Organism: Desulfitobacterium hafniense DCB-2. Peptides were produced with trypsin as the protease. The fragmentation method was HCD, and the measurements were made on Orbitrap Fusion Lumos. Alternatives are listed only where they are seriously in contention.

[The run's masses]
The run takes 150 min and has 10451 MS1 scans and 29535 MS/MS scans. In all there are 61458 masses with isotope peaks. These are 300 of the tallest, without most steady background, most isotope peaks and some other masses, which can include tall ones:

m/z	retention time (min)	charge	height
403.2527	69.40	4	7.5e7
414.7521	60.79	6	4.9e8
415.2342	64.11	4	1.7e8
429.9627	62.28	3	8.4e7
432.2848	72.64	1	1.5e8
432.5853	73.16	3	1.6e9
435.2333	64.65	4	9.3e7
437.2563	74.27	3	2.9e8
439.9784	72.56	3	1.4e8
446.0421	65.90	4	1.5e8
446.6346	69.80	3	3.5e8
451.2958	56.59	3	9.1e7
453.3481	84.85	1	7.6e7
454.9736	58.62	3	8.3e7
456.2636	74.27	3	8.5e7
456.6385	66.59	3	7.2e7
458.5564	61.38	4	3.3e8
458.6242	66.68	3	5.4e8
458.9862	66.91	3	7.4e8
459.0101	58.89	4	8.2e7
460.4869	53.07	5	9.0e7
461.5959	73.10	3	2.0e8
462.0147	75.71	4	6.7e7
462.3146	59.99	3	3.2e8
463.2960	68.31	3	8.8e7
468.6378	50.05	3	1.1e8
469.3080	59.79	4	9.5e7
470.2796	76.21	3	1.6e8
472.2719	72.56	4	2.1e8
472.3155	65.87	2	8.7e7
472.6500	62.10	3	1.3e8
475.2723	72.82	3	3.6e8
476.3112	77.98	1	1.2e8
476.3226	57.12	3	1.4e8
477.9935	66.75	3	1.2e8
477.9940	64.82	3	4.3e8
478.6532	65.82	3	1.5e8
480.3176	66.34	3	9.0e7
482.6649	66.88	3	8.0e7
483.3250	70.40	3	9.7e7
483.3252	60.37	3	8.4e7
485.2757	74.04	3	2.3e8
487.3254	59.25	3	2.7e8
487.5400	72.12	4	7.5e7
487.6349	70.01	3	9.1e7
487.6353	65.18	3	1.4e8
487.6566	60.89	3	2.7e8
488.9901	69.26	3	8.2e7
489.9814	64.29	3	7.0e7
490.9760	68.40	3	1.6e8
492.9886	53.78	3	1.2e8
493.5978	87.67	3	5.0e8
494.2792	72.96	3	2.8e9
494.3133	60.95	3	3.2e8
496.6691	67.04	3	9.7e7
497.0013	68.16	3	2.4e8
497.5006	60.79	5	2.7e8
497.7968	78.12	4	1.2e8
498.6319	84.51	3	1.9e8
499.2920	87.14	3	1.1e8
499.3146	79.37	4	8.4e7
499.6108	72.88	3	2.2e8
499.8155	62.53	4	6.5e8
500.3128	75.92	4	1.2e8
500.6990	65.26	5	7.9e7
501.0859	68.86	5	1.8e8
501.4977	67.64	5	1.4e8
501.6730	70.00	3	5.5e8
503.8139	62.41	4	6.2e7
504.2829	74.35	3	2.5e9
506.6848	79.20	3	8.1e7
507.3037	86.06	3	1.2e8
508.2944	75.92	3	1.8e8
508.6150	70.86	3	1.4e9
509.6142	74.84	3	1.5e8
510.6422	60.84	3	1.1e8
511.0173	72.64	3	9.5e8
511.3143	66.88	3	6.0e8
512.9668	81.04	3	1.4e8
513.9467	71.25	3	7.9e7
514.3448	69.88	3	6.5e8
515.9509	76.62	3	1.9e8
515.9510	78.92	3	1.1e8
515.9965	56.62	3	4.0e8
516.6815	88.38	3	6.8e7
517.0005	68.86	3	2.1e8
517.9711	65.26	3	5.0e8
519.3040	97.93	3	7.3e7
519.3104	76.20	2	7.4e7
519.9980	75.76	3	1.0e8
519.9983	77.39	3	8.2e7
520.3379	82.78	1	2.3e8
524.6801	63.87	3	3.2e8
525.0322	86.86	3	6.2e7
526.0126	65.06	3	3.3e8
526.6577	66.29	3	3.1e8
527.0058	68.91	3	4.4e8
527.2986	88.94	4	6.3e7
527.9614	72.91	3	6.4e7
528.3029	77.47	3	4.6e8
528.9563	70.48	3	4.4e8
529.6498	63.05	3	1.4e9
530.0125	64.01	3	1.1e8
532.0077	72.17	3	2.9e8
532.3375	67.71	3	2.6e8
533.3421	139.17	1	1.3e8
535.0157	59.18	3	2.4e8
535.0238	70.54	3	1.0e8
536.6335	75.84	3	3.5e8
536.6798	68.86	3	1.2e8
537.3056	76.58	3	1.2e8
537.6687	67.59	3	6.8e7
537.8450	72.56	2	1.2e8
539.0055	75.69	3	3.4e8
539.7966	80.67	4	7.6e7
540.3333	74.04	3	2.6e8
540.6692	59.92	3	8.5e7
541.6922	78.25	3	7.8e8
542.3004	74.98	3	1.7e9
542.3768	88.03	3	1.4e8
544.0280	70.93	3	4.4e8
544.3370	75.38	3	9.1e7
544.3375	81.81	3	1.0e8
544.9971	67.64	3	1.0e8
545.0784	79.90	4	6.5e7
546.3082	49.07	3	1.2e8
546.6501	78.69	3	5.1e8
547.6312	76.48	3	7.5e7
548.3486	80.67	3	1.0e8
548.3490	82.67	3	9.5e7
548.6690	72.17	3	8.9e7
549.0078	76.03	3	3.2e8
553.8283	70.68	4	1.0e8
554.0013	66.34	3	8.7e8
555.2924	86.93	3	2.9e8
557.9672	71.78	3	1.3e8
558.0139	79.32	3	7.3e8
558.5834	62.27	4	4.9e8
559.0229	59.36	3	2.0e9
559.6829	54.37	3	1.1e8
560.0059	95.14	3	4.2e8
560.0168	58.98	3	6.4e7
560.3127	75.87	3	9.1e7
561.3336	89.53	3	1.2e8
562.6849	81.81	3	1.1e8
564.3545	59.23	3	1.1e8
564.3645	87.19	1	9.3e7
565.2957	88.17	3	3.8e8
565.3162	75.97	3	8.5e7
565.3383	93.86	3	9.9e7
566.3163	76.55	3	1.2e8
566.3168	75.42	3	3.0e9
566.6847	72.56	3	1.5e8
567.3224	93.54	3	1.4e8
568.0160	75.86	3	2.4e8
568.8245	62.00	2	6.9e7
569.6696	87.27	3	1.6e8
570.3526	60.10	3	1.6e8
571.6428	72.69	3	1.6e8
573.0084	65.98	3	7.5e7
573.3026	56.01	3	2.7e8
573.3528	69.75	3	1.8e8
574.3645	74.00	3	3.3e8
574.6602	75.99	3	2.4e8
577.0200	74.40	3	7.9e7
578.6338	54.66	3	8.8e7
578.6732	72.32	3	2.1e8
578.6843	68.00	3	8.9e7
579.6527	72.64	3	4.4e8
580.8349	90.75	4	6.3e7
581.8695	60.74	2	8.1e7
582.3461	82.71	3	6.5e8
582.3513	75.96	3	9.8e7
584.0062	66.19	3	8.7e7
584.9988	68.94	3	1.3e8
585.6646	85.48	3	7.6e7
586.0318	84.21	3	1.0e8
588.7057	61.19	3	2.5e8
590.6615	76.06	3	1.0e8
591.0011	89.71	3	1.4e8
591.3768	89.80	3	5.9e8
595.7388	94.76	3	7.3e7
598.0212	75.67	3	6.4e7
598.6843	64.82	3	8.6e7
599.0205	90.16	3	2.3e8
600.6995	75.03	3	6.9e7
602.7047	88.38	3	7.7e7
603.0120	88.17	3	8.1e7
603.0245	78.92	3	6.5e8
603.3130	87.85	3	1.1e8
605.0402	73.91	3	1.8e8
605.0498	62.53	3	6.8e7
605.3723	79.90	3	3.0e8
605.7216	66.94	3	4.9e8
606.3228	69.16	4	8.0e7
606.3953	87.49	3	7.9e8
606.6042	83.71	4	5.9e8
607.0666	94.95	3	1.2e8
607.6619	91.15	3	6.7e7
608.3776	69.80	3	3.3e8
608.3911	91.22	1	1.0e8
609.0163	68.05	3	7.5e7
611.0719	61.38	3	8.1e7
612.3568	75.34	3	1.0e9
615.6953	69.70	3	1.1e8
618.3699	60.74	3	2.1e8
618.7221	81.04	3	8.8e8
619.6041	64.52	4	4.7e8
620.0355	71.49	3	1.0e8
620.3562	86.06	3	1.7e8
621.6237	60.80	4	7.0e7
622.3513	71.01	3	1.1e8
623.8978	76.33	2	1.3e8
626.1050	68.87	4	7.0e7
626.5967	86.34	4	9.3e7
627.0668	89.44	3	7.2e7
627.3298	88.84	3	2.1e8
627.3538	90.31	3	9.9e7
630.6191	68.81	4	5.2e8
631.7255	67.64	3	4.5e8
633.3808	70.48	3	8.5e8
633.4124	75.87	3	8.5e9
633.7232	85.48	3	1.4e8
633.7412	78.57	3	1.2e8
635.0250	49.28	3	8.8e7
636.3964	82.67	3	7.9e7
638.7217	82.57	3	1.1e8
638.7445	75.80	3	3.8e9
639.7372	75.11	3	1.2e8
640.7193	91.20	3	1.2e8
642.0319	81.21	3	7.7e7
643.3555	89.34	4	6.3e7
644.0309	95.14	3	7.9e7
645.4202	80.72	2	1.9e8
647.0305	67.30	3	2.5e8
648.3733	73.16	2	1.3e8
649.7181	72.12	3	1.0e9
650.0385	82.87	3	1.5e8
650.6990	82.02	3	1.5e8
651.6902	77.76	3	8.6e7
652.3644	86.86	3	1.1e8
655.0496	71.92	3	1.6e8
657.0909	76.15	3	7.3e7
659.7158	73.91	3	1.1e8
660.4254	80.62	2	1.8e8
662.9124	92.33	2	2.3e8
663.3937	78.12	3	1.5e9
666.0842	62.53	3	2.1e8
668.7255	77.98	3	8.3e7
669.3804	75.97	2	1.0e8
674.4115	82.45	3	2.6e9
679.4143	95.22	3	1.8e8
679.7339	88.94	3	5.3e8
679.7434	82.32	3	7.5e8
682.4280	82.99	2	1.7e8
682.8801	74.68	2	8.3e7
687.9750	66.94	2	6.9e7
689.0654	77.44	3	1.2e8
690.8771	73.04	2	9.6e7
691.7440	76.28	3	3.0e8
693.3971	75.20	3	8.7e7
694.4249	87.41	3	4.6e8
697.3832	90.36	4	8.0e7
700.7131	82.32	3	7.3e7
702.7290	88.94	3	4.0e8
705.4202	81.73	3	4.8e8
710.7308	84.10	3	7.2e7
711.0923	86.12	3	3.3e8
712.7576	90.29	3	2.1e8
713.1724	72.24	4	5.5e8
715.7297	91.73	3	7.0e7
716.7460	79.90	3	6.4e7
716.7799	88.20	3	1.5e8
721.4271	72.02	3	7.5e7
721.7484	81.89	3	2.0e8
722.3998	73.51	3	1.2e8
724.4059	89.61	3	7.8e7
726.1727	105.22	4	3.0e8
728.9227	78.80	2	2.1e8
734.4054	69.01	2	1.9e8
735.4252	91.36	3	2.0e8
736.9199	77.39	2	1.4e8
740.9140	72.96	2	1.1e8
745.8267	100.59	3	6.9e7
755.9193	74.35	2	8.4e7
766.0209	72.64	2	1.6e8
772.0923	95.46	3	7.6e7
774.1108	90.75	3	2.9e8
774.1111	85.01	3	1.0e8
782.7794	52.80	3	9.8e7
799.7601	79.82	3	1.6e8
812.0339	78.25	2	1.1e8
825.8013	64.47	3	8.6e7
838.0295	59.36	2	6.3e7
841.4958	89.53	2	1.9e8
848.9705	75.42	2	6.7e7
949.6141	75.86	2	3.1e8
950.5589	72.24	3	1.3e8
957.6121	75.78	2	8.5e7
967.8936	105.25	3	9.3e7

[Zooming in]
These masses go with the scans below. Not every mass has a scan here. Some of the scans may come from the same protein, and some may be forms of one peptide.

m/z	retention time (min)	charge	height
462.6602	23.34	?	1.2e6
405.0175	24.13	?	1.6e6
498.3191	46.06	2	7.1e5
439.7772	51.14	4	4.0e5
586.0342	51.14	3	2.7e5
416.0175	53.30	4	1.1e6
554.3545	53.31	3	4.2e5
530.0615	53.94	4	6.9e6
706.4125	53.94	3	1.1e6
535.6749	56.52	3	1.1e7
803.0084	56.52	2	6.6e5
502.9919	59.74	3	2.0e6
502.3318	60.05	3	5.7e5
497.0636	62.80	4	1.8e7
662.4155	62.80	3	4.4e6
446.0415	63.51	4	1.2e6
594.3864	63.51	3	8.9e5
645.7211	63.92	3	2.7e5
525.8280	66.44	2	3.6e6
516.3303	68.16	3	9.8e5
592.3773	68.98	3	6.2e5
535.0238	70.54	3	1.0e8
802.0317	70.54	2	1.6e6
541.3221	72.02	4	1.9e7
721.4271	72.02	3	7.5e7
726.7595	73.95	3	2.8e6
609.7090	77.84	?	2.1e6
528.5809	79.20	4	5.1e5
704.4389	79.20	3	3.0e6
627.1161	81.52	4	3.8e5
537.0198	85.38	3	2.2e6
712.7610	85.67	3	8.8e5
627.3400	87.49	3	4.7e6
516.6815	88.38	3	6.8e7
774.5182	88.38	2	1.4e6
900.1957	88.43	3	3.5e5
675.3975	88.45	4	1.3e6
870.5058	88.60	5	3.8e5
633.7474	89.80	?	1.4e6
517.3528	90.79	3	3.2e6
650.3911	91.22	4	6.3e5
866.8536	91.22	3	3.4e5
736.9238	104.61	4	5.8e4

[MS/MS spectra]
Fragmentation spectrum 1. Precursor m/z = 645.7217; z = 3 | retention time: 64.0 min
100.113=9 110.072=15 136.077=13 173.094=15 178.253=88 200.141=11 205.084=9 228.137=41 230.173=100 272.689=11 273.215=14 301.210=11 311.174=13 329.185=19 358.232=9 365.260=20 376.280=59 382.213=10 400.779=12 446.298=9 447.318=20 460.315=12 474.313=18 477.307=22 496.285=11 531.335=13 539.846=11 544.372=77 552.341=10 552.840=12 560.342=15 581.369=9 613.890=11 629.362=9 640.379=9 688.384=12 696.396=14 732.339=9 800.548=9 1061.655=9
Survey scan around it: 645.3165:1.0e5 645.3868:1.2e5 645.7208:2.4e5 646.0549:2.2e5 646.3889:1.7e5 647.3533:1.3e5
Best hit: [TMT6plex]-K[TMT6plex]AAAFNQSDPAK[TMT6plex] [95%]
Source protein: Glycosyl transferase family 2 (Dhaf_4180, B8FTU6)
Labelled peaks: 230.173 [tag ion], 272.689 [y3 2+], 365.260 [b3 2+], 376.280 [y1], 400.779 [b4 2+], 447.318 [y2], 474.313 [b5 2+], 531.335 [b6 2+], 544.372 [y3], 696.396 [b9 2+], 800.548 [b4], 1061.655 [b6]

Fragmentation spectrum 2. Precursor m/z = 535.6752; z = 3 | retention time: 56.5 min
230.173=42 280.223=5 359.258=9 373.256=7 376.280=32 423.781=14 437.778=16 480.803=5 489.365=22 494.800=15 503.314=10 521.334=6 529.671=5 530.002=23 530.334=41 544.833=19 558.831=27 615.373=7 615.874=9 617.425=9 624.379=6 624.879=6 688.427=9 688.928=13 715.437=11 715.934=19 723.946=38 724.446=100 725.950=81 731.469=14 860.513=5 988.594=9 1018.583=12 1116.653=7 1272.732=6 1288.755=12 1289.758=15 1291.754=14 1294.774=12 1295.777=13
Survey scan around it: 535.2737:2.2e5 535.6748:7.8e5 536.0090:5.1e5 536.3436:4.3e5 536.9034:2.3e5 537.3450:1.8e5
Best hit: [TMT6plex]-K[TMT6plex]GTENQLK[TMT6plex] [99%]
Source protein: 4Fe-4S ferredoxin (Dhaf_0249, B8G0P8)
Labelled peaks: 230.173 [tag ion], 373.256 [b3 2+], 376.280 [y1], 437.778 [b4 2+], 489.365 [y2], 494.800 [b5 2+], 529.671 [precursor-H2O 3+], 530.002 [precursor-NH3 3+], 530.334 [precursor-NH3 3+ iso1], 558.831 [b6 2+], 615.373 [b7 2+], 615.874 [b7 2+ iso1], 617.425 [y3], 731.469 [y4], 860.513 [y5], 988.594 [b5], 1018.583 [y7], 1116.653 [b6]

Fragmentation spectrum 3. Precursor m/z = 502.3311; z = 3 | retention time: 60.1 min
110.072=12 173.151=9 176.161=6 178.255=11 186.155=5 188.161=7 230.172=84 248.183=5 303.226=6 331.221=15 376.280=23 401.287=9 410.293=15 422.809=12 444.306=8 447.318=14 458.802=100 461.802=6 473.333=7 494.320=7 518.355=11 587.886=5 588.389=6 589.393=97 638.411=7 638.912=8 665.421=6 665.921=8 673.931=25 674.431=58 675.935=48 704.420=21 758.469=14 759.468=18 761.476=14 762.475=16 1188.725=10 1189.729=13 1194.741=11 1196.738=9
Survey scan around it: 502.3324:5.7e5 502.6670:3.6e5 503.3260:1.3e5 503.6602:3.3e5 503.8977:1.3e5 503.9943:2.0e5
Best hit: [TMT6plex]-TIK[TMT6plex]N[Deamidated]AAAK[TMT6plex] [99%]
Source protein: Small ribosomal subunit protein bS20 (rpsT, B8FUQ0)
Labelled peaks: 230.172 [tag ion], 303.226 [a1], 331.221 [b1], 376.280 [y1], 401.287 [b3 2+], 444.306 [b2], 447.318 [y2], 458.802 [b4 2+], 494.320 [b5 2+], 518.355 [y3], 587.886 [y7 2+], 588.389 [y7 2+ iso1], 589.393 [y4], 704.420 [y5]

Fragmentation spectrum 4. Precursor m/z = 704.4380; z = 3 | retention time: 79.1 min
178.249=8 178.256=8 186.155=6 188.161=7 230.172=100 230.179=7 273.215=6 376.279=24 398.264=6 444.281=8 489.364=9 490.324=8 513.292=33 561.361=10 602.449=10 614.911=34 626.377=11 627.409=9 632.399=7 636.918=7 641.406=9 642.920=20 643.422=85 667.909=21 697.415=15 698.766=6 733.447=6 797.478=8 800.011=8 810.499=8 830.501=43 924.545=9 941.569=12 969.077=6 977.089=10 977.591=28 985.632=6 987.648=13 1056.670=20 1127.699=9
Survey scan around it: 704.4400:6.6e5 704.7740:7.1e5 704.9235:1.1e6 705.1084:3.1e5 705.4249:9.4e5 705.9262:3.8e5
Best hit: [TMT6plex]-PADLALNK[TMT6plex]PTAANK[TMT6plex] [99%]
Source protein: Flagellar protein FlaG protein (Dhaf_4190, B8FTV5)
Labelled peaks: 230.172 [tag ion], 376.279 [y1], 398.264 [b2], 490.324 [y2], 513.292 [b3], 561.361 [y3], 626.377 [b4], 627.409 [int K[TMT6plex]PTA], 632.399 [y4], 641.406 [b8 2+], 697.415 [b5], 698.766 [precursor-NH3 3+], 733.447 [y5], 800.011 [y11 2+], 810.499 [b6], 830.501 [y6], 924.545 [b7]

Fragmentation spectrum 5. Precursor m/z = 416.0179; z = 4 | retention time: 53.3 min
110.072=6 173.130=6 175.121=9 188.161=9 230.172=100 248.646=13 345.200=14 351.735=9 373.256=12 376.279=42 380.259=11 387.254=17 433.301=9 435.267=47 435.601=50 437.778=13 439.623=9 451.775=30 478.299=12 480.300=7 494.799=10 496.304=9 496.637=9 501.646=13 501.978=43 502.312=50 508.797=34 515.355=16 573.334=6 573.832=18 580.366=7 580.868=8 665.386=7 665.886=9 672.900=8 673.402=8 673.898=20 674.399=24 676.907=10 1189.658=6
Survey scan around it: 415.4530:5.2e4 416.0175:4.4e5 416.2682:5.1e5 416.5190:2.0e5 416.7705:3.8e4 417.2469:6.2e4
Best hit: [TMT6plex]-DK[TMT6plex]AENIRK[TMT6plex] [95%]
Source protein: Cephalosporin hydroxylase (Dhaf_4184, B8FTV0)
Labelled peaks: 230.172 [tag ion], 345.200 [b1], 351.735 [b2 2+], 376.279 [y1], 380.259 [y4 2+], 387.254 [b3 2+], 439.623 [y7 3+], 451.775 [b4 2+], 480.300 [y6 2+], 508.797 [b5 2+], 515.355 [y2-NH3]

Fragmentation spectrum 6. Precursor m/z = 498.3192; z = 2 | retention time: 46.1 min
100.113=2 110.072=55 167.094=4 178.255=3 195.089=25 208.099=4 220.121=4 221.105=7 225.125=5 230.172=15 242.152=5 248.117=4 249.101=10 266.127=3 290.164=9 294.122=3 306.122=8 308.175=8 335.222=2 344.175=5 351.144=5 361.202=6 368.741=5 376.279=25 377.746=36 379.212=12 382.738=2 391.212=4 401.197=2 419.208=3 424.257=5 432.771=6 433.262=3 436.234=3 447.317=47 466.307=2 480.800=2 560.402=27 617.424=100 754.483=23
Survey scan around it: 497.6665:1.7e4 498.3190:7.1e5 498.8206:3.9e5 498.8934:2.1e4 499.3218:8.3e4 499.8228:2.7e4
Best hit: LQHGLAK[TMT6plex] [98%]
Source protein: Electron transfer flavoprotein alpha/beta-subunit (Dhaf_2775, B8FX80)
Labelled peaks: 110.072 [imm(H)], 167.094 [int HG-CO], 195.089 [int HG], 225.125 [b2-NH3], 230.172 [tag ion], 242.152 [b2], 266.127 [int QH], 308.175 [int HGL], 361.202 [b3-H2O], 376.279 [y1], 377.746 [y5 2+], 379.212 [b3], 419.208 [b4-NH3], 433.262 [y6-NH3 2+], 436.234 [b4], 447.317 [y2], 560.402 [y3], 617.424 [y4], 754.483 [y5]

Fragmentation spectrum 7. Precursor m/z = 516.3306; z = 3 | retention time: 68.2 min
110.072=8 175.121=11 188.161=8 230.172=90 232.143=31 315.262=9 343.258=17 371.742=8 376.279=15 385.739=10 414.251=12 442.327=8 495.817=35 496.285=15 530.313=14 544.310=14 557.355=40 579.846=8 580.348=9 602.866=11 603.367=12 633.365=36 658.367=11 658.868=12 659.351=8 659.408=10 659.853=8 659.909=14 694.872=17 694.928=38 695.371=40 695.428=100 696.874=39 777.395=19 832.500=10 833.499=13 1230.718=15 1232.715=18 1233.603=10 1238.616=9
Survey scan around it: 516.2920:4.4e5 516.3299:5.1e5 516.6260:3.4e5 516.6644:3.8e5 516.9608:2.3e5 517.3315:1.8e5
Best hit: [TMT6plex]-LVDK[TMT6plex]PC[Carbamidomethyl]K[TMT6plex] [98%]
Source protein: Putative restriction endonuclease domain-containing protein (Dhaf_4198, B8FTW3)
Labelled peaks: 230.172 [tag ion], 315.262 [a1], 343.258 [b1], 376.279 [y1], 442.327 [b2], 495.817 [y4 2+], 557.355 [b3], 602.866 [y6 2+], 603.367 [y6 2+ iso1], 633.365 [y3]

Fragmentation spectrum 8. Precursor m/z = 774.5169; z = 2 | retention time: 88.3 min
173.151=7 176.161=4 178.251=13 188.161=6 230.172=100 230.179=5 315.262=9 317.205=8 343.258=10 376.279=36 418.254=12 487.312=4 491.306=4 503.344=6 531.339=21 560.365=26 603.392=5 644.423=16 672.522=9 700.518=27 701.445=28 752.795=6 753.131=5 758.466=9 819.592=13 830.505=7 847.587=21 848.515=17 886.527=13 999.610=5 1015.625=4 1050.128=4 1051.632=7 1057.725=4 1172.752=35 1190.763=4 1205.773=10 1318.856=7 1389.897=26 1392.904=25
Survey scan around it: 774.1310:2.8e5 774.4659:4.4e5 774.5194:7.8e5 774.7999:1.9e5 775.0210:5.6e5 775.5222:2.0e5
Best hit: [TMT6plex]-IK[TMT6plex]FPIDK[TMT6plex] [95%]
Source protein: 4Fe-4S ferredoxin (Dhaf_0249, B8G0P8)
Labelled peaks: 230.172 [tag ion], 315.262 [a1], 343.258 [b1], 376.279 [y1], 491.306 [y2], 603.392 [y6 2+], 672.522 [a2], 700.518 [b2], 701.445 [y4], 819.592 [a3], 830.505 [y5-H2O], 847.587 [b3], 848.515 [y5], 1057.725 [b5], 1172.752 [b6], 1205.773 [y6]

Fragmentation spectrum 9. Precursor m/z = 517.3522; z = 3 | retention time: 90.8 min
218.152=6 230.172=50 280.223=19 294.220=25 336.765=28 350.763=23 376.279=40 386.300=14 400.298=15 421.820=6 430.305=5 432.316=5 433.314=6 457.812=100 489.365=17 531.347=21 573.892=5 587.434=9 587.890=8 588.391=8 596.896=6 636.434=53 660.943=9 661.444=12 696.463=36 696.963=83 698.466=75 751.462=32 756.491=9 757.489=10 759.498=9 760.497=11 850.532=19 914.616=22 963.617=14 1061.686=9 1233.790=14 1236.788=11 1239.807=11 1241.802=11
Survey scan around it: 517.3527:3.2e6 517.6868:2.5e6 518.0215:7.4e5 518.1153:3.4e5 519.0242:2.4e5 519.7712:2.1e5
Best hit: [TMT6plex]-K[TMT6plex]IVDFIK[TMT6plex] [99%]
Source protein: Electron transfer flavoprotein alpha/beta-subunit (Dhaf_2775, B8FX80)
Labelled peaks: 230.172 [tag ion], 294.220 [b1 2+], 350.763 [b2 2+], 376.279 [y1], 400.298 [b3 2+], 457.812 [b4 2+], 489.365 [y2], 531.347 [b5 2+], 587.434 [b1], 587.890 [b6 2+], 588.391 [b6 2+ iso1], 636.434 [y3], 751.462 [y4], 850.532 [y5], 914.616 [b4], 963.617 [y6], 1061.686 [b5]

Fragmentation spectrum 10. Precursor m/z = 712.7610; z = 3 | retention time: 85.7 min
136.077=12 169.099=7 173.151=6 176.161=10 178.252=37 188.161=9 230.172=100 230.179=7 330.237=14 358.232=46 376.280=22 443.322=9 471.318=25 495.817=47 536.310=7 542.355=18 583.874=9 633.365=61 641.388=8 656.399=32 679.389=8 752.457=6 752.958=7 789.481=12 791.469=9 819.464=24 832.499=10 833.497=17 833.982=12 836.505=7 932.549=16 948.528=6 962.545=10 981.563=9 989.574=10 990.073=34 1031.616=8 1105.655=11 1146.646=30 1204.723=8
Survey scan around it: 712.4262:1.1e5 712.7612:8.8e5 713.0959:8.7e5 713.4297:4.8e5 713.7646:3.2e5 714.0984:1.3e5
Relative to scan 7, this peptide measures about 589.29 Da heavier. The peaks in common include that scan's y1, y3 and y4 2+. Moved by the same mass: scan 7's b1 to 932.549 (b6 here), b2 to 1031.616 (b7 here), b3 to 1146.646 (b8 here).
Best hit: [TMT6plex]-QIANYLVDK[TMT6plex]PC[Carbamidomethyl]K[TMT6plex] [99%]
Source protein: Putative restriction endonuclease domain-containing protein (Dhaf_4198, B8FTW3)
Labelled peaks: 136.077 [imm(Y)], 230.172 [tag ion], 330.237 [a1], 358.232 [b1], 376.280 [y1], 443.322 [a2], 471.318 [b2], 495.817 [y4 2+], 536.310 [y2], 542.355 [b3], 633.365 [y3], 656.399 [b4], 752.457 [b9 2+], 752.958 [b9 2+ iso1], 791.469 [a5], 819.464 [b5], 932.549 [b6], 1031.616 [b7], 1105.655 [y5], 1146.646 [b8], 1204.723 [y6]

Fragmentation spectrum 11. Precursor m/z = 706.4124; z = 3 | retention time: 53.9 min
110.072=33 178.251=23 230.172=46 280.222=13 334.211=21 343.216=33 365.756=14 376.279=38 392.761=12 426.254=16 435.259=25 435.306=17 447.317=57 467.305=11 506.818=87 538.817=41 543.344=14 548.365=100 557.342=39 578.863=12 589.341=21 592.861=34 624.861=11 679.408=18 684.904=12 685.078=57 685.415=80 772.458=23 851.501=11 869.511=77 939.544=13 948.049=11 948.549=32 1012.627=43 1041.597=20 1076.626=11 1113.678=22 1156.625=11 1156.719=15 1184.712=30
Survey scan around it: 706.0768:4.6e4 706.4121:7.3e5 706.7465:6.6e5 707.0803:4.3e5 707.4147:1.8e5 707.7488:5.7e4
Best hit: [TMT6plex]-K[TMT6plex]M[Oxidation]NIDTAPSHTAK[TMT6plex] [99%]
Source protein: Cephalosporin hydroxylase (Dhaf_4184, B8FTV0)
Labelled peaks: 110.072 [imm(H)], 230.172 [tag ion], 334.211 [y4-H2O 2+], 343.216 [y4 2+], 376.279 [y1], 426.254 [y6-H2O 2+], 435.259 [y6 2+], 447.317 [y2], 538.817 [b5 2+], 548.365 [y3], 589.341 [b6 2+], 624.861 [b7 2+], 685.078 [precursor-CH4SO 3+], 685.415 [precursor-CH4SO 3+ iso1], 772.458 [y5], 851.501 [y6-H2O], 869.511 [y6], 1012.627 [b5-CH4SO], 1041.597 [y8], 1076.626 [b5], 1113.678 [b6-CH4SO], 1156.625 [y9], 1184.712 [b7-CH4SO]

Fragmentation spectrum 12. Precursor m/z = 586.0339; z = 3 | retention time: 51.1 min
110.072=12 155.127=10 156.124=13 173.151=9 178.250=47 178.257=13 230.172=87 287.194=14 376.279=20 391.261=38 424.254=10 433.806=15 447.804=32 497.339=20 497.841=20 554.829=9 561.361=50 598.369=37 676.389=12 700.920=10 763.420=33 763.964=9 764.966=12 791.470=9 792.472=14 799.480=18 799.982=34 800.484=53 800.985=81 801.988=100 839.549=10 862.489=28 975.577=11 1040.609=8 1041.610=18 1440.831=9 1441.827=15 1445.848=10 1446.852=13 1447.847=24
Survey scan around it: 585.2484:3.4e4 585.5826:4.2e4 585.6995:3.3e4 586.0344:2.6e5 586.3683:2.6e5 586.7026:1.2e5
Best hit: [TMT6plex]-GHK[TMT6plex]IVSDGQK[TMT6plex] [99%]
Source protein: [methyl-Co(III) glycine betaine-specific corrinoid protein]--tetrahydrofolate methyltransferase (mtgA, Q24SP6)
Labelled peaks: 110.072 [imm(H)], 230.172 [tag ion], 287.194 [b1], 376.279 [y1], 391.261 [b3 2+], 424.254 [b2], 447.804 [b4 2+], 497.339 [b5 2+], 497.841 [b5 2+ iso1], 561.361 [y3], 598.369 [b7 2+], 676.389 [y4], 763.420 [y5], 862.489 [y6], 975.577 [y7]

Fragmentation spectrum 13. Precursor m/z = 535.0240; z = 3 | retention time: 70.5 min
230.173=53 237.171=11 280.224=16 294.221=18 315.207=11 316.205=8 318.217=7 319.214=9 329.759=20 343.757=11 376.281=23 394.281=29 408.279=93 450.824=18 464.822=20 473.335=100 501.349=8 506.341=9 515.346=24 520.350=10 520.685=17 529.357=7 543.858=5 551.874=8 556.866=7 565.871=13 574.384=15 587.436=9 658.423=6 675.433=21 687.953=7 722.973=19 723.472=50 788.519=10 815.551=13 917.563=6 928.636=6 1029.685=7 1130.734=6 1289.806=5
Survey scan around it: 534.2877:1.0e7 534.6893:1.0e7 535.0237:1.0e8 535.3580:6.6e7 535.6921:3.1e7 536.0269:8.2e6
Best hit: [TMT6plex]-K[TMT6plex]VEITTPK[TMT6plex] [99%]
Source protein: CheC, inhibitor of MCP methylation / FliN fusion protein (Dhaf_4142, B8FTQ8)
Labelled peaks: 230.173 [tag ion], 237.171 [y2 2+], 294.221 [b1 2+], 343.757 [b2 2+], 376.281 [y1], 408.279 [b3 2+], 464.822 [b4 2+], 473.335 [y2], 506.341 [b5-H2O 2+], 515.346 [b5 2+], 556.866 [b6-H2O 2+], 565.871 [b6 2+], 574.384 [y3], 587.436 [b1], 675.433 [y4], 788.519 [y5], 815.551 [b3], 917.563 [y6], 928.636 [b4], 1029.685 [b5], 1130.734 [b6]

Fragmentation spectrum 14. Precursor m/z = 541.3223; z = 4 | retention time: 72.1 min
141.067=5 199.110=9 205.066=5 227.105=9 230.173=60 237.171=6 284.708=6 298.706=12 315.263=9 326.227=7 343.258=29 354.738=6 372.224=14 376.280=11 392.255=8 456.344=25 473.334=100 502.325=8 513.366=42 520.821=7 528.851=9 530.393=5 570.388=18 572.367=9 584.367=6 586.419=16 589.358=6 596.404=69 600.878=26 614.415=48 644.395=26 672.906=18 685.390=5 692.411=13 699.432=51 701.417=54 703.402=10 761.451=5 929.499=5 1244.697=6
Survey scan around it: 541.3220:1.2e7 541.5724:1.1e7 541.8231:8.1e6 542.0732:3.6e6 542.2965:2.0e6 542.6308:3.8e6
Best hit: [TMT6plex]-LLGTM[Oxidation]GGSGSK[TMT6plex]PEPK[TMT6plex] [99%]
Source protein: CheC, inhibitor of MCP methylation / FliN fusion protein (Dhaf_4142, B8FTQ8)
Labelled peaks: 199.110 [int PE-CO], 205.066 [int M[Oxidation]G], 227.105 [int PE], 230.173 [tag ion], 237.171 [y2 2+], 315.263 [a1], 343.258 [b1], 376.280 [y1], 456.344 [b2], 473.334 [y2], 502.325 [int GSK[TMT6plex]], 513.366 [b3], 528.851 [y5 2+], 572.367 [y6 2+], 584.367 [y3-H2O], 586.419 [a4], 589.358 [int SGSK[TMT6plex]], 596.404 [b4-H2O], 600.878 [y7 2+], 614.415 [b4], 644.395 [y8 2+], 672.906 [y9 2+], 692.411 [y10-H2O 2+], 699.432 [y4], 701.417 [y10 2+], 761.451 [b5]

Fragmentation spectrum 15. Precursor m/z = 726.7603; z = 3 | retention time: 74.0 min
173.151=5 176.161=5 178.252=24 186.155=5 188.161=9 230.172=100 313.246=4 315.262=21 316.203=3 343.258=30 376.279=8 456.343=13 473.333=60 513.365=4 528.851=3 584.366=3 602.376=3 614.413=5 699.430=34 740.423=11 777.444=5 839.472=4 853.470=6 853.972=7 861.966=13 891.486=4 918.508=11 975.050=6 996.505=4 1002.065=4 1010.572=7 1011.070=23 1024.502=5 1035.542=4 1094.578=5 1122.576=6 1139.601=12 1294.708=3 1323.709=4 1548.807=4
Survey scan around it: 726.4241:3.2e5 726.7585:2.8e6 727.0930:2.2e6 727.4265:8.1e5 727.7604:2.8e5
Compared with scan 14, this peptide measures about 16.00 Da heavier. Recurring here: that scan's b1, b2, b3, b4, y1, y2, y4 and y5 2+. Shifted by that mass: scan 14's b5 to 777.444.
Best hit: [TMT6plex]-LLGTM[Dioxidation]GGSGSK[TMT6plex]PEPK[TMT6plex] [90%]
Source protein: CheC, inhibitor of MCP methylation / FliN fusion protein (Dhaf_4142, B8FTQ8)
Labelled peaks: 230.172 [tag ion], 315.262 [a1], 343.258 [b1], 376.279 [y1], 456.343 [b2], 473.333 [y2], 513.365 [b3], 528.851 [y5 2+], 584.366 [y3-H2O], 602.376 [y3], 614.413 [b4], 699.430 [y4], 740.423 [b11 2+], 777.444 [b5], 853.470 [b13 2+], 853.972 [b13 2+ iso1], 861.966 [y13 2+], 891.486 [b7], 918.508 [y14 2+], 1035.542 [b9], 1094.578 [a10], 1122.576 [b10]

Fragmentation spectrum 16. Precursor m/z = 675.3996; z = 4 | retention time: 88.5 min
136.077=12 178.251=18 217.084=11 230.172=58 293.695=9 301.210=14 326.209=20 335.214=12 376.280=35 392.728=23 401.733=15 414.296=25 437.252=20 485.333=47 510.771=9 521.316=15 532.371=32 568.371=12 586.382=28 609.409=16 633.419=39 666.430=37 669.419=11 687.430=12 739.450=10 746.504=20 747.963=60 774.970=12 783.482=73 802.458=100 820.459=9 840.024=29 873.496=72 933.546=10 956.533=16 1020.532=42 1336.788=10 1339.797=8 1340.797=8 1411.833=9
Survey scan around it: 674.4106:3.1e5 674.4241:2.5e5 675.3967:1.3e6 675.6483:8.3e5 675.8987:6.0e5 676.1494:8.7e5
Best hit: [TMT6plex]-AIATTDAM[Oxidation]IAYNNK[TMT6plex]LTGVK[TMT6plex] [99%]
Source protein: [methyl-Co(III) glycine betaine-specific corrinoid protein]--tetrahydrofolate methyltransferase (mtgA, Q24SP6)
Labelled peaks: 136.077 [imm(Y)], 217.084 [int TD], 230.172 [tag ion], 301.210 [b1], 376.280 [y1], 414.296 [b2], 485.333 [b3], 532.371 [y3], 568.371 [b4-H2O], 586.382 [b4], 609.409 [y7 2+], 633.419 [y4], 666.430 [y8 2+], 669.419 [b5-H2O], 687.430 [b5], 739.450 [y9-NH3 2+], 746.504 [y5], 747.963 [y9 2+], 774.970 [y10-NH3 2+], 783.482 [y10 2+], 802.458 [b6], 840.024 [y11 2+], 873.496 [b7], 956.533 [b8-CH4SO], 1020.532 [b8]

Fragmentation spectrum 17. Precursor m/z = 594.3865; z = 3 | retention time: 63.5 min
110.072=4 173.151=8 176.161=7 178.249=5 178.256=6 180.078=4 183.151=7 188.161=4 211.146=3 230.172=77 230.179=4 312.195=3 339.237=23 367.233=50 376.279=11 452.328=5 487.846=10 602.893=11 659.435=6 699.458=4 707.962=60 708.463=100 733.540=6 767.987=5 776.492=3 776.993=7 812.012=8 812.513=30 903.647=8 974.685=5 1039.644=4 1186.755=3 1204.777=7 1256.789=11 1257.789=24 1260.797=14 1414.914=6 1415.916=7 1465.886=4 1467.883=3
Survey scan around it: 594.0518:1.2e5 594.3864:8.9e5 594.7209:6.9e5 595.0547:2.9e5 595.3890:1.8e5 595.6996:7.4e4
Best hit: [TMT6plex]-HPLTEAGIK[TMT6plex]K[TMT6plex] [99%]
Source protein: Probable transaldolase (tal, B8FZ81)
Labelled peaks: 110.072 [imm(H)], 230.172 [tag ion], 312.195 [int PLT], 339.237 [a1], 367.233 [b1], 376.279 [y1], 452.328 [y4 2+], 487.846 [y5 2+], 602.893 [y7 2+], 659.435 [y8 2+], 707.962 [y9 2+], 708.463 [y9 2+ iso1], 733.540 [y2], 903.647 [y4], 974.685 [y5], 1204.777 [y7], 1414.914 [y9], 1415.916 [y9 iso1]

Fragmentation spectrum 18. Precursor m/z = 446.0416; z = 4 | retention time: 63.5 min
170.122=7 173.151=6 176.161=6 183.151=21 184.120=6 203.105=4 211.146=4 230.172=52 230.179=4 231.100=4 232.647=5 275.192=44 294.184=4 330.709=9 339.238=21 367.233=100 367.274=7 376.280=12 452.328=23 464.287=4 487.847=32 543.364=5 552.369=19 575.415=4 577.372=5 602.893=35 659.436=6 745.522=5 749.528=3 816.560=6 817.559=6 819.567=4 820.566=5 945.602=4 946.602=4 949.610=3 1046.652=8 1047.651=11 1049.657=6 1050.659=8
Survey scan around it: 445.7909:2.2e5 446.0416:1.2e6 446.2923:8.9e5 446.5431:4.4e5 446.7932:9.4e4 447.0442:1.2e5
The same neutral mass as scan 17, at another charge and at about the same time. The peaks in common include that scan's b1, y1, y4 2+, y5 2+, y7 2+ and y8 2+.
Best hit: [TMT6plex]-HPLTEAGIK[TMT6plex]K[TMT6plex] [99%]
Source protein: Probable transaldolase (tal, B8FZ81)
Labelled peaks: 183.151 [int PL-CO], 184.120 [b1 2+], 203.105 [int TE-CO], 211.146 [int PL], 230.172 [tag ion], 231.100 [int TE], 232.647 [b2 2+], 330.709 [b4-H2O 2+], 339.238 [a1], 367.233 [b1], 367.274 [y2 2+], 376.280 [y1], 452.328 [y4 2+], 464.287 [b2], 487.847 [y5 2+], 543.364 [y6-H2O 2+], 552.369 [y6 2+], 577.372 [b3], 602.893 [y7 2+], 659.436 [y8 2+]

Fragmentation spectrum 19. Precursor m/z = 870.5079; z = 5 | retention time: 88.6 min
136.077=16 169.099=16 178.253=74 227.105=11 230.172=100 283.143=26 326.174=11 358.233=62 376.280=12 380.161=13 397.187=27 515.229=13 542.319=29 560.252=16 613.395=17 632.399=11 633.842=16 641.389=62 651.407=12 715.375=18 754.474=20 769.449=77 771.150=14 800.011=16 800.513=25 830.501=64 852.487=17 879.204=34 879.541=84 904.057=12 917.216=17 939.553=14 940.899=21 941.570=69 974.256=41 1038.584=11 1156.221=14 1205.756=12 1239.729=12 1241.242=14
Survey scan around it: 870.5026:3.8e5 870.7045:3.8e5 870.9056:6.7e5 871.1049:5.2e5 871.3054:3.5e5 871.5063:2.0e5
Relative to scan 4, this peptide measures about 2237.21 Da heavier. Shared peaks include scan 4's y1, y4, y6 and y11 2+.
Best hit: [TMT6plex]-QPSVQTPANNYVANPEVAK[TMT6plex]PADLALNK[TMT6plex]PTAANK[TMT6plex] [90%]
Source protein: Flagellar protein FlaG protein (Dhaf_4190, B8FTV5)
Labelled peaks: 136.077 [imm(Y)], 169.099 [int PA], 227.105 [int PE], 230.172 [tag ion], 283.143 [int PAN], 326.174 [int PEV], 358.233 [b1], 376.280 [y1], 397.187 [int PANN], 542.319 [b3], 560.252 [int PANNY], 613.395 [a4], 632.399 [y4], 641.389 [b4], 651.407 [y8 2+], 754.474 [int PEVAK[TMT6plex]], 769.449 [b5], 800.011 [y11 2+], 800.513 [y11 2+ iso1], 830.501 [y6], 852.487 [b6-H2O], 879.204 [y19 3+], 879.541 [y19 3+ iso1], 917.216 [y20 3+], 940.899 [y21 3+], 941.570 [y14 2+], 1038.584 [b8]

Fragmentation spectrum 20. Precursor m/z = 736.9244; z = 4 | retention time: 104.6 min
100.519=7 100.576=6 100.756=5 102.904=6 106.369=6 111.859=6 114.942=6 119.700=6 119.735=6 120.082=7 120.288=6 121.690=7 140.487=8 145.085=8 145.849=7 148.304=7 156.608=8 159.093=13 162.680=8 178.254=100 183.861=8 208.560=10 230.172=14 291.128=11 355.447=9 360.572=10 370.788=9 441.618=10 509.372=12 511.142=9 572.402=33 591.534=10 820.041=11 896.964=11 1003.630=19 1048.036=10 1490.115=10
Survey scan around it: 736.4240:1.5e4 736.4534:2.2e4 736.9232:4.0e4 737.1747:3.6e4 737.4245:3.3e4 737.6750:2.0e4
Best hit: no reliable match

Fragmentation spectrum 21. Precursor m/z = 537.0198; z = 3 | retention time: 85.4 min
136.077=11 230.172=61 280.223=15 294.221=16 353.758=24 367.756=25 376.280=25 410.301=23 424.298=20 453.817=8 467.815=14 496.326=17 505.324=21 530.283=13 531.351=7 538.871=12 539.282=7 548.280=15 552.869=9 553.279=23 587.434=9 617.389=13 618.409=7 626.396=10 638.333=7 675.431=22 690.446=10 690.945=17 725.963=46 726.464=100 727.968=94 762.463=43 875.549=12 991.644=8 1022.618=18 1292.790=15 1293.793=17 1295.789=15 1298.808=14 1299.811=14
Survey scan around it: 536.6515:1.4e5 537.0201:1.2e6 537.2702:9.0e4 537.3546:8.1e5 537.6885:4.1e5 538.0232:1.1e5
Best hit: [TMT6plex]-K[TMT6plex]FLSGLEK[TMT6plex] [99%]
Source protein: 4Fe-4S ferredoxin (Dhaf_0249, B8G0P8)
Labelled peaks: 230.172 [tag ion], 294.221 [b1 2+], 367.756 [b2 2+], 376.280 [y1], 424.298 [b3 2+], 467.815 [b4 2+], 496.326 [b5 2+], 505.324 [y2], 552.869 [b6 2+], 587.434 [b1], 617.389 [b7 2+], 618.409 [y3], 675.431 [y4], 762.463 [y5], 875.549 [y6], 991.644 [b5], 1022.618 [y7]

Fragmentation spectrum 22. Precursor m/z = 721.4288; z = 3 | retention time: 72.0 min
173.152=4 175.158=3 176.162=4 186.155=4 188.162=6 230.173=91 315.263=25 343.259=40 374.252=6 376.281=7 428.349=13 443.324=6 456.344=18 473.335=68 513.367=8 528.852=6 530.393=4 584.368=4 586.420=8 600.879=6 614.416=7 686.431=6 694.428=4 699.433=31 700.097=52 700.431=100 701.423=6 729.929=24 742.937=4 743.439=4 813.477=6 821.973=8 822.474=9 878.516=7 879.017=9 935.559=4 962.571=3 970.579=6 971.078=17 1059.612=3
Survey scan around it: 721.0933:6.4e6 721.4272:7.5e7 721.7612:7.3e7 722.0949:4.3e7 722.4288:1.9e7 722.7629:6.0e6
Same neutral mass as scan 14, at another charge and at about the same time. Recurring here: that scan's b3, b4, y1, y2, y4, y5 2+, y7 2+ and y10 2+.
Best hit: [TMT6plex]-LLGTM[Oxidation]GGSGSK[TMT6plex]PEPK[TMT6plex] [99%]
Source protein: CheC, inhibitor of MCP methylation / FliN fusion protein (Dhaf_4142, B8FTQ8)
Labelled peaks: 230.173 [tag ion], 315.263 [a1], 343.259 [b1], 376.281 [y1], 428.349 [a2], 456.344 [b2], 473.335 [y2], 513.367 [b3], 528.852 [y5 2+], 584.368 [y3-H2O], 586.420 [a4], 600.879 [y7 2+], 614.416 [b4], 699.433 [y4], 700.097 [precursor-CH4SO 3+], 700.431 [precursor-CH4SO 3+ iso1], 701.423 [y10 2+], 743.439 [b5-H2O]

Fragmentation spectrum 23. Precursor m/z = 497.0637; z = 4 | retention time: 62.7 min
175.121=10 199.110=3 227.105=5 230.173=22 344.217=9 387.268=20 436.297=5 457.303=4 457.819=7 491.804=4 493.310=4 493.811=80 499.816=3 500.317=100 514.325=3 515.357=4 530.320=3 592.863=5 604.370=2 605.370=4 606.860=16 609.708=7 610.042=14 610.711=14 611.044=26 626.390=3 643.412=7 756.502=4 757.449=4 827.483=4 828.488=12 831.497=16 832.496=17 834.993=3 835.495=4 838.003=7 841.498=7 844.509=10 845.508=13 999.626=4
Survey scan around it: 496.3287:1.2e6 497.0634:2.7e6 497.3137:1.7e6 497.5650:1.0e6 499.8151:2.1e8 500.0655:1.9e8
Best hit: [TMT6plex]-NLGK[TMT6plex]DPEIQK[TMT6plex]R [99%]
Source protein: [methyl-Co(III) glycine betaine-specific corrinoid protein]--tetrahydrofolate methyltransferase (mtgA, Q24SP6)
Labelled peaks: 175.121 [y1], 199.110 [int PE-CO], 227.105 [int PE], 230.173 [tag ion], 344.217 [b1], 387.268 [y4 2+], 436.297 [b4 2+], 457.303 [b2], 491.804 [y6-NH3 2+], 493.811 [b5 2+], 500.317 [y6 2+], 514.325 [b3], 515.357 [y2-NH3], 530.320 [int GK[TMT6plex]D], 606.860 [b7 2+], 643.412 [y3-NH3], 756.502 [y4-NH3], 999.626 [y6]

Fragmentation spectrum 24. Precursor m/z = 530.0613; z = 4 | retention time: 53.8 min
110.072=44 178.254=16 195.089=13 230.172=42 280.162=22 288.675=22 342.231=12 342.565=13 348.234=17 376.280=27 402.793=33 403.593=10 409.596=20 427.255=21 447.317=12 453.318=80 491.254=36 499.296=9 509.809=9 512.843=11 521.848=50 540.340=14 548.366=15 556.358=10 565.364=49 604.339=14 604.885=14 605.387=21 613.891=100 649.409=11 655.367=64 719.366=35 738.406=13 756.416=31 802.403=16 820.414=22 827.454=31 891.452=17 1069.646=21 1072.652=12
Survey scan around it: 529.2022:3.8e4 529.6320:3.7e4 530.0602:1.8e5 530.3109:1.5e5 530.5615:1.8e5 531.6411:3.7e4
Best hit: [TMT6plex]-M[Oxidation]NIDTAPSHTAK[TMT6plex]K[TMT6plex] [98%]
Source protein: Cephalosporin hydroxylase (Dhaf_4184, B8FTV0)
Labelled peaks: 110.072 [imm(H)], 230.172 [tag ion], 348.234 [y5 3+], 376.280 [y1], 402.793 [y3 2+], 409.596 [y7 3+], 427.255 [b2-CH4SO], 453.318 [y4 2+], 491.254 [b2], 512.843 [y5-H2O 2+], 521.848 [y5 2+], 540.340 [b3-CH4SO], 556.358 [y6-H2O 2+], 565.364 [y6 2+], 604.339 [b3], 604.885 [y7-H2O 2+], 605.387 [y7-H2O 2+ iso1], 613.891 [y7 2+], 649.409 [y8 2+], 655.367 [b4-CH4SO], 719.366 [b4], 756.416 [b5-CH4SO], 802.403 [b5-H2O], 820.414 [b5], 827.454 [b6-CH4SO], 891.452 [b6]

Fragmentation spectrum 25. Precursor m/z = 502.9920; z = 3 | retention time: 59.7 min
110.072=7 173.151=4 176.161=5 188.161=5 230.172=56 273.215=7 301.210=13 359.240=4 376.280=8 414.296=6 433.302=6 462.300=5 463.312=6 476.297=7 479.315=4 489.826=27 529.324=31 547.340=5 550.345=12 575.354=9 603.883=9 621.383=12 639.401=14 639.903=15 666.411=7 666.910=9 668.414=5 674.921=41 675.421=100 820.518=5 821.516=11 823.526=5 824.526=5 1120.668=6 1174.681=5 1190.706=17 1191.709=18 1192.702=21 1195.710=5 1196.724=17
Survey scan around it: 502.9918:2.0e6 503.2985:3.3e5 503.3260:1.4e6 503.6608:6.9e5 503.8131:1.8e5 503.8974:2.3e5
Best hit: [TMT6plex]-ALDK[TMT6plex]ASSK[TMT6plex] [99%]
Source protein: Small ribosomal subunit protein bS20 (rpsT, B8FUQ0)
Labelled peaks: 230.172 [tag ion], 273.215 [a1], 301.210 [b1], 376.280 [y1], 414.296 [b2], 463.312 [y2], 479.315 [b5 2+], 489.826 [y5 2+], 529.324 [b3], 547.340 [y6 2+], 550.345 [y3], 603.883 [y7 2+], 621.383 [y4]

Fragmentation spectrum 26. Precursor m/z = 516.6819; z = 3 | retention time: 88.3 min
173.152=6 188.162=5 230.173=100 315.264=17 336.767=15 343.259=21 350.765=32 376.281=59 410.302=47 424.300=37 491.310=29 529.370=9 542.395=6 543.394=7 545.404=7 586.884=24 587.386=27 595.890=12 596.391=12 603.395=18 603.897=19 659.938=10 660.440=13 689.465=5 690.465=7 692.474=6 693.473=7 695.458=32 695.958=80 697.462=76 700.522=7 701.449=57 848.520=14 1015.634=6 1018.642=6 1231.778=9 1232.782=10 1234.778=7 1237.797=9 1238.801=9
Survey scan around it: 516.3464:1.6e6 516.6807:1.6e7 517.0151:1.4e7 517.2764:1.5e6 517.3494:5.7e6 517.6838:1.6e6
Same neutral mass as scan 8, at another charge and at about the same time. Shared peaks include scan 8's b1, b2, y1, y2, y4, y5 and y6 2+.
Best hit: [TMT6plex]-IK[TMT6plex]FPIDK[TMT6plex] [98%]
Source protein: 4Fe-4S ferredoxin (Dhaf_0249, B8G0P8)
Labelled peaks: 230.173 [tag ion], 315.264 [a1], 343.259 [b1], 350.765 [b2 2+], 376.281 [y1], 424.300 [b3 2+], 491.310 [y2], 529.370 [b5 2+], 586.884 [b6 2+], 587.386 [b6 2+ iso1], 603.395 [y6 2+], 603.897 [y6 2+ iso1], 700.522 [b2], 701.449 [y4], 848.520 [y5]

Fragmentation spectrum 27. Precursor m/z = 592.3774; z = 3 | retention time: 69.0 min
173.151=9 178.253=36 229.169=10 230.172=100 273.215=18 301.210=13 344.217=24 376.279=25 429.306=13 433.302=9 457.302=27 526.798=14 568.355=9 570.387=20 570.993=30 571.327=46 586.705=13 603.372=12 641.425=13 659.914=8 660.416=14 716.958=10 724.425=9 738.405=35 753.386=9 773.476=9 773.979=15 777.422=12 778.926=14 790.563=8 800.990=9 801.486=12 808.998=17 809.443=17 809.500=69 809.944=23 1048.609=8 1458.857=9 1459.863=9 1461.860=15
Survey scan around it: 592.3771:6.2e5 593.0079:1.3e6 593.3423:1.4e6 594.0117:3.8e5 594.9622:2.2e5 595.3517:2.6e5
Best hit: [TMT6plex]-NLLASQEGK[TMT6plex]K[TMT6plex] [98%]
Source protein: DUF445 domain-containing protein (Dhaf_4525, B8FWM8)
Labelled peaks: 230.172 [tag ion], 344.217 [b1], 376.279 [y1], 429.306 [a2], 457.302 [b2], 570.387 [b3], 586.705 [precursor-NH3 3+], 603.372 [y7 2+], 641.425 [b4], 659.914 [y8 2+], 790.563 [y3]

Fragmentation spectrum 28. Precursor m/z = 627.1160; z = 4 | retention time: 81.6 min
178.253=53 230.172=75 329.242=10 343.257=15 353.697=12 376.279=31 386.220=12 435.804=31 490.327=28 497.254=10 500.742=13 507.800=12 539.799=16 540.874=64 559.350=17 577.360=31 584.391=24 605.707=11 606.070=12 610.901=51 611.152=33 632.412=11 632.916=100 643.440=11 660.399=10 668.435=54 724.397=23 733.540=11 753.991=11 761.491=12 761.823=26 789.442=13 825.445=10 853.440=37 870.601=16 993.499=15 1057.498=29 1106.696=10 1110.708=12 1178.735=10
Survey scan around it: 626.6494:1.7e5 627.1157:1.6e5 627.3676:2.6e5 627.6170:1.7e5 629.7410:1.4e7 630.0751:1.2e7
Best hit: [TMT6plex]-IFSM[Oxidation]EM[Oxidation]GIAPSPIHK[TMT6plex]K[TMT6plex] [99%]
Source protein: 4Fe-4S ferredoxin (Dhaf_0249, B8G0P8)
Labelled peaks: 230.172 [tag ion], 343.257 [b1], 376.279 [y1], 435.804 [y3 2+], 490.327 [b2], 540.874 [y5 2+], 559.350 [b3-H2O], 577.360 [b3], 584.391 [y6 2+], 632.916 [y7 2+], 660.399 [b4-CH4SO], 668.435 [y8 2+], 724.397 [b4], 733.540 [y2], 789.442 [b5-CH4SO], 825.445 [a5], 853.440 [b5], 870.601 [y3], 993.499 [b7-CH4SO], 1057.498 [b7]

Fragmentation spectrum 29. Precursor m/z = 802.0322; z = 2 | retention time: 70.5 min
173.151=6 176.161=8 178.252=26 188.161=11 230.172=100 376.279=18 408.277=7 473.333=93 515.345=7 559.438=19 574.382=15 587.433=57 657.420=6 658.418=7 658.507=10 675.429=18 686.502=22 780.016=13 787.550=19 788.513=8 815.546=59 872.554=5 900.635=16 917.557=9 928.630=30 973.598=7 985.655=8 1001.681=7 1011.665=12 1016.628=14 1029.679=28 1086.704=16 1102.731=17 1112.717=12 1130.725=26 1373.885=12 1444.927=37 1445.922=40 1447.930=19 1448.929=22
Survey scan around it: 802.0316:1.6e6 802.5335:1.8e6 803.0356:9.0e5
Same neutral mass as scan 13, in a different charge state and at about the same time. Shared peaks include scan 13's b5 2+, b6, y1, y2, y3, y4, y5 and y6.
Best hit: [TMT6plex]-K[TMT6plex]VEITTPK[TMT6plex] [99%]
Source protein: CheC, inhibitor of MCP methylation / FliN fusion protein (Dhaf_4142, B8FTQ8)
Labelled peaks: 230.172 [tag ion], 376.279 [y1], 473.333 [y2], 515.345 [b5 2+], 559.438 [a1], 574.382 [y3], 587.433 [b1], 657.420 [y4-H2O], 658.507 [a2], 675.429 [y4], 686.502 [b2], 787.550 [a3], 788.513 [y5], 815.546 [b3], 900.635 [a4], 917.557 [y6], 928.630 [b4], 1001.681 [a5], 1011.665 [b5-H2O], 1016.628 [y7], 1029.679 [b5], 1102.731 [a6], 1112.717 [b6-H2O], 1130.725 [b6]

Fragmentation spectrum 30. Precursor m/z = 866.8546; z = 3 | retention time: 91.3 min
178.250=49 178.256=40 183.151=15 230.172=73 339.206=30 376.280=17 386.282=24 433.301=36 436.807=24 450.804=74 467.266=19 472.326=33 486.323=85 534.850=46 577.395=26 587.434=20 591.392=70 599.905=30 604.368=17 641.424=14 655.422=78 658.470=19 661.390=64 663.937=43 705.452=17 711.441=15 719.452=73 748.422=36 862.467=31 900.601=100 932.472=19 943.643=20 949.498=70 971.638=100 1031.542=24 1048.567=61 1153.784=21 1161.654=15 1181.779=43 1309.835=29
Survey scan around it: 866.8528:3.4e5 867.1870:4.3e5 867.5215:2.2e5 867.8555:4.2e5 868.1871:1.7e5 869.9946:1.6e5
Best hit: [TMT6plex]-K[TMT6plex]ALEAPLQQIVSNSGGNGK[TMT6plex] [99%]
Source protein: 60 kDa chaperonin (Dhaf_0735, B8FW13)
Labelled peaks: 230.172 [tag ion], 339.206 [int PLQ], 376.280 [y1], 386.282 [b3 2+], 433.301 [y2], 450.804 [b4 2+], 467.266 [int PLQQ], 486.323 [b5 2+], 534.850 [b6 2+], 587.434 [b1], 591.392 [b7 2+], 604.368 [y4], 655.422 [b8 2+], 658.470 [b2], 661.390 [y5], 719.452 [b9 2+], 748.422 [y6], 862.467 [y7], 900.601 [b4], 932.472 [y8-NH3], 943.643 [a5], 949.498 [y8], 971.638 [b5], 1031.542 [y9-NH3], 1048.567 [y9], 1153.784 [a7], 1161.654 [y10], 1181.779 [b7], 1309.835 [b8]

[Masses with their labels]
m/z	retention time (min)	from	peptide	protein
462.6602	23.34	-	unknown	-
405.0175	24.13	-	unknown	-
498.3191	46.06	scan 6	LQHGLAK[TMT6plex]	Electron transfer flavoprotein alpha/beta-subunit (B8FX80)
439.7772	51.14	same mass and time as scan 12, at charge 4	[TMT6plex]-GHK[TMT6plex]IVSDGQK[TMT6plex]	mtgA
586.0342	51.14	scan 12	[TMT6plex]-GHK[TMT6plex]IVSDGQK[TMT6plex]	mtgA
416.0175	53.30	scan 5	[TMT6plex]-DK[TMT6plex]AENIRK[TMT6plex]	Cephalosporin hydroxylase (B8FTV0)
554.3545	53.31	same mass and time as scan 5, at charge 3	[TMT6plex]-DK[TMT6plex]AENIRK[TMT6plex]	Cephalosporin hydroxylase (B8FTV0)
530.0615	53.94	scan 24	[TMT6plex]-M[Oxidation]NIDTAPSHTAK[TMT6plex]K[TMT6plex]	Cephalosporin hydroxylase (B8FTV0)
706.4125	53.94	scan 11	[TMT6plex]-K[TMT6plex]M[Oxidation]NIDTAPSHTAK[TMT6plex]	Cephalosporin hydroxylase (B8FTV0)
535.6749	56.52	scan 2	[TMT6plex]-K[TMT6plex]GTENQLK[TMT6plex]	4Fe-4S ferredoxin (B8G0P8)
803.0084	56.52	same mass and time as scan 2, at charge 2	[TMT6plex]-K[TMT6plex]GTENQLK[TMT6plex]	4Fe-4S ferredoxin (B8G0P8)
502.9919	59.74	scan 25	[TMT6plex]-ALDK[TMT6plex]ASSK[TMT6plex]	rpsT
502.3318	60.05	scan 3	[TMT6plex]-TIK[TMT6plex]N[Deamidated]AAAK[TMT6plex]	rpsT
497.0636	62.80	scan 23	[TMT6plex]-NLGK[TMT6plex]DPEIQK[TMT6plex]R	mtgA
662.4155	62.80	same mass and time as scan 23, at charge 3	[TMT6plex]-NLGK[TMT6plex]DPEIQK[TMT6plex]R	mtgA
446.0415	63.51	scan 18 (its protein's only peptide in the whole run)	[TMT6plex]-HPLTEAGIK[TMT6plex]K[TMT6plex]	tal (rests on one peptide)
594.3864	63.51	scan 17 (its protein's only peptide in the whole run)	[TMT6plex]-HPLTEAGIK[TMT6plex]K[TMT6plex]	tal (rests on one peptide)
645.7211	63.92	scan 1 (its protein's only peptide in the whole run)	[TMT6plex]-K[TMT6plex]AAAFNQSDPAK[TMT6plex]	Glycosyl transferase family 2 (B8FTU6) (rests on one peptide)
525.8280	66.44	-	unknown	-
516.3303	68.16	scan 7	[TMT6plex]-LVDK[TMT6plex]PC[Carbamidomethyl]K[TMT6plex]	Putative restriction endonuclease domain-containing protein (B8FTW3)
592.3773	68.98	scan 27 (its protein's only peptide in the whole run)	[TMT6plex]-NLLASQEGK[TMT6plex]K[TMT6plex]	DUF445 domain-containing protein (B8FWM8) (rests on one peptide)
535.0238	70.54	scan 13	[TMT6plex]-K[TMT6plex]VEITTPK[TMT6plex]	CheC, inhibitor of MCP methylation / FliN fusion protein (B8FTQ8)
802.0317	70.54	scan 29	[TMT6plex]-K[TMT6plex]VEITTPK[TMT6plex]	CheC, inhibitor of MCP methylation / FliN fusion protein (B8FTQ8)
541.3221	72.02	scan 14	[TMT6plex]-LLGTM[Oxidation]GGSGSK[TMT6plex]PEPK[TMT6plex]	CheC, inhibitor of MCP methylation / FliN fusion protein (B8FTQ8)
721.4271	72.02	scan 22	[TMT6plex]-LLGTM[Oxidation]GGSGSK[TMT6plex]PEPK[TMT6plex]	CheC, inhibitor of MCP methylation / FliN fusion protein (B8FTQ8)
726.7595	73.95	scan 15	[TMT6plex]-LLGTM[Dioxidation]GGSGSK[TMT6plex]PEPK[TMT6plex]	CheC, inhibitor of MCP methylation / FliN fusion protein (B8FTQ8)
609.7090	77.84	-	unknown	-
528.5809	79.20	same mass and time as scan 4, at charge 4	[TMT6plex]-PADLALNK[TMT6plex]PTAANK[TMT6plex]	Flagellar protein FlaG protein (B8FTV5)
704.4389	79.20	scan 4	[TMT6plex]-PADLALNK[TMT6plex]PTAANK[TMT6plex]	Flagellar protein FlaG protein (B8FTV5)
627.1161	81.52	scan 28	[TMT6plex]-IFSM[Oxidation]EM[Oxidation]GIAPSPIHK[TMT6plex]K[TMT6plex]	4Fe-4S ferredoxin (B8G0P8)
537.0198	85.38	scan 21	[TMT6plex]-K[TMT6plex]FLSGLEK[TMT6plex]	4Fe-4S ferredoxin (B8G0P8)
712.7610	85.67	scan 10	[TMT6plex]-QIANYLVDK[TMT6plex]PC[Carbamidomethyl]K[TMT6plex]	Putative restriction endonuclease domain-containing protein (B8FTW3)
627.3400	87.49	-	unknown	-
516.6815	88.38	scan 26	[TMT6plex]-IK[TMT6plex]FPIDK[TMT6plex]	4Fe-4S ferredoxin (B8G0P8)
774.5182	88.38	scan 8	[TMT6plex]-IK[TMT6plex]FPIDK[TMT6plex]	4Fe-4S ferredoxin (B8G0P8)
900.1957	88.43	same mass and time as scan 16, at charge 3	[TMT6plex]-AIATTDAM[Oxidation]IAYNNK[TMT6plex]LTGVK[TMT6plex]	mtgA
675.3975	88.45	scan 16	[TMT6plex]-AIATTDAM[Oxidation]IAYNNK[TMT6plex]LTGVK[TMT6plex]	mtgA
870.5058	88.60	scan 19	[TMT6plex]-QPSVQTPANNYVANPEVAK[TMT6plex]PADLALNK[TMT6plex]PTAANK[TMT6plex]	Flagellar protein FlaG protein (B8FTV5)
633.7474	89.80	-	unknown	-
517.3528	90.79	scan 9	[TMT6plex]-K[TMT6plex]IVDFIK[TMT6plex]	Electron transfer flavoprotein alpha/beta-subunit (B8FX80)
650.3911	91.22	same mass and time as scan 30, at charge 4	[TMT6plex]-K[TMT6plex]ALEAPLQQIVSNSGGNGK[TMT6plex]	60 kDa chaperonin (B8FW13)
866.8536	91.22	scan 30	[TMT6plex]-K[TMT6plex]ALEAPLQQIVSNSGGNGK[TMT6plex]	60 kDa chaperonin (B8FW13)
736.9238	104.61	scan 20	unknown	-

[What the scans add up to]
- Scans 2, 8, 21, 26 and 28: 4 peptides of 4Fe-4S ferredoxin (Dhaf_0249, B8G0P8). These scans cover residues 80-87, 204-226 and 257-263 of its 537 residues.
- Scans 3 and 25: 2 peptides of Small ribosomal subunit protein bS20 (rpsT, B8FUQ0). These scans cover residues 18-25 and 56-63 of its 90 residues.
- Scans 4 and 19: 2 peptides of Flagellar protein FlaG protein (Dhaf_4190, B8FTV5). These scans cover residues 8-40 of its 134 residues.
- Scans 5, 11 and 24: 3 peptides of Cephalosporin hydroxylase (Dhaf_4184, B8FTV0). These scans cover residues 11-31 of its 250 residues.
- Scans 6 and 9: 2 peptides of Electron transfer flavoprotein alpha/beta-subunit (Dhaf_2775, B8FX80). These scans cover residues 286-292 and 422-428 of its 428 residues.
- Scans 7 and 10: 2 peptides of Putative restriction endonuclease domain-containing protein (Dhaf_4198, B8FTW3). These scans cover residues 60-71 of its 207 residues.
- Scans 12, 16 and 23: 3 peptides of [methyl-Co(III) glycine betaine-specific corrinoid protein]--tetrahydrofolate methyltransferase (mtgA, Q24SP6). These scans cover residues 37-46, 115-125 and 276-294 of its 306 residues.
- Scans 13, 14, 15, 22 and 29: 2 peptides of CheC, inhibitor of MCP methylation / FliN fusion protein (Dhaf_4142, B8FTQ8). These scans cover residues 63-70 and 224-238 of its 417 residues.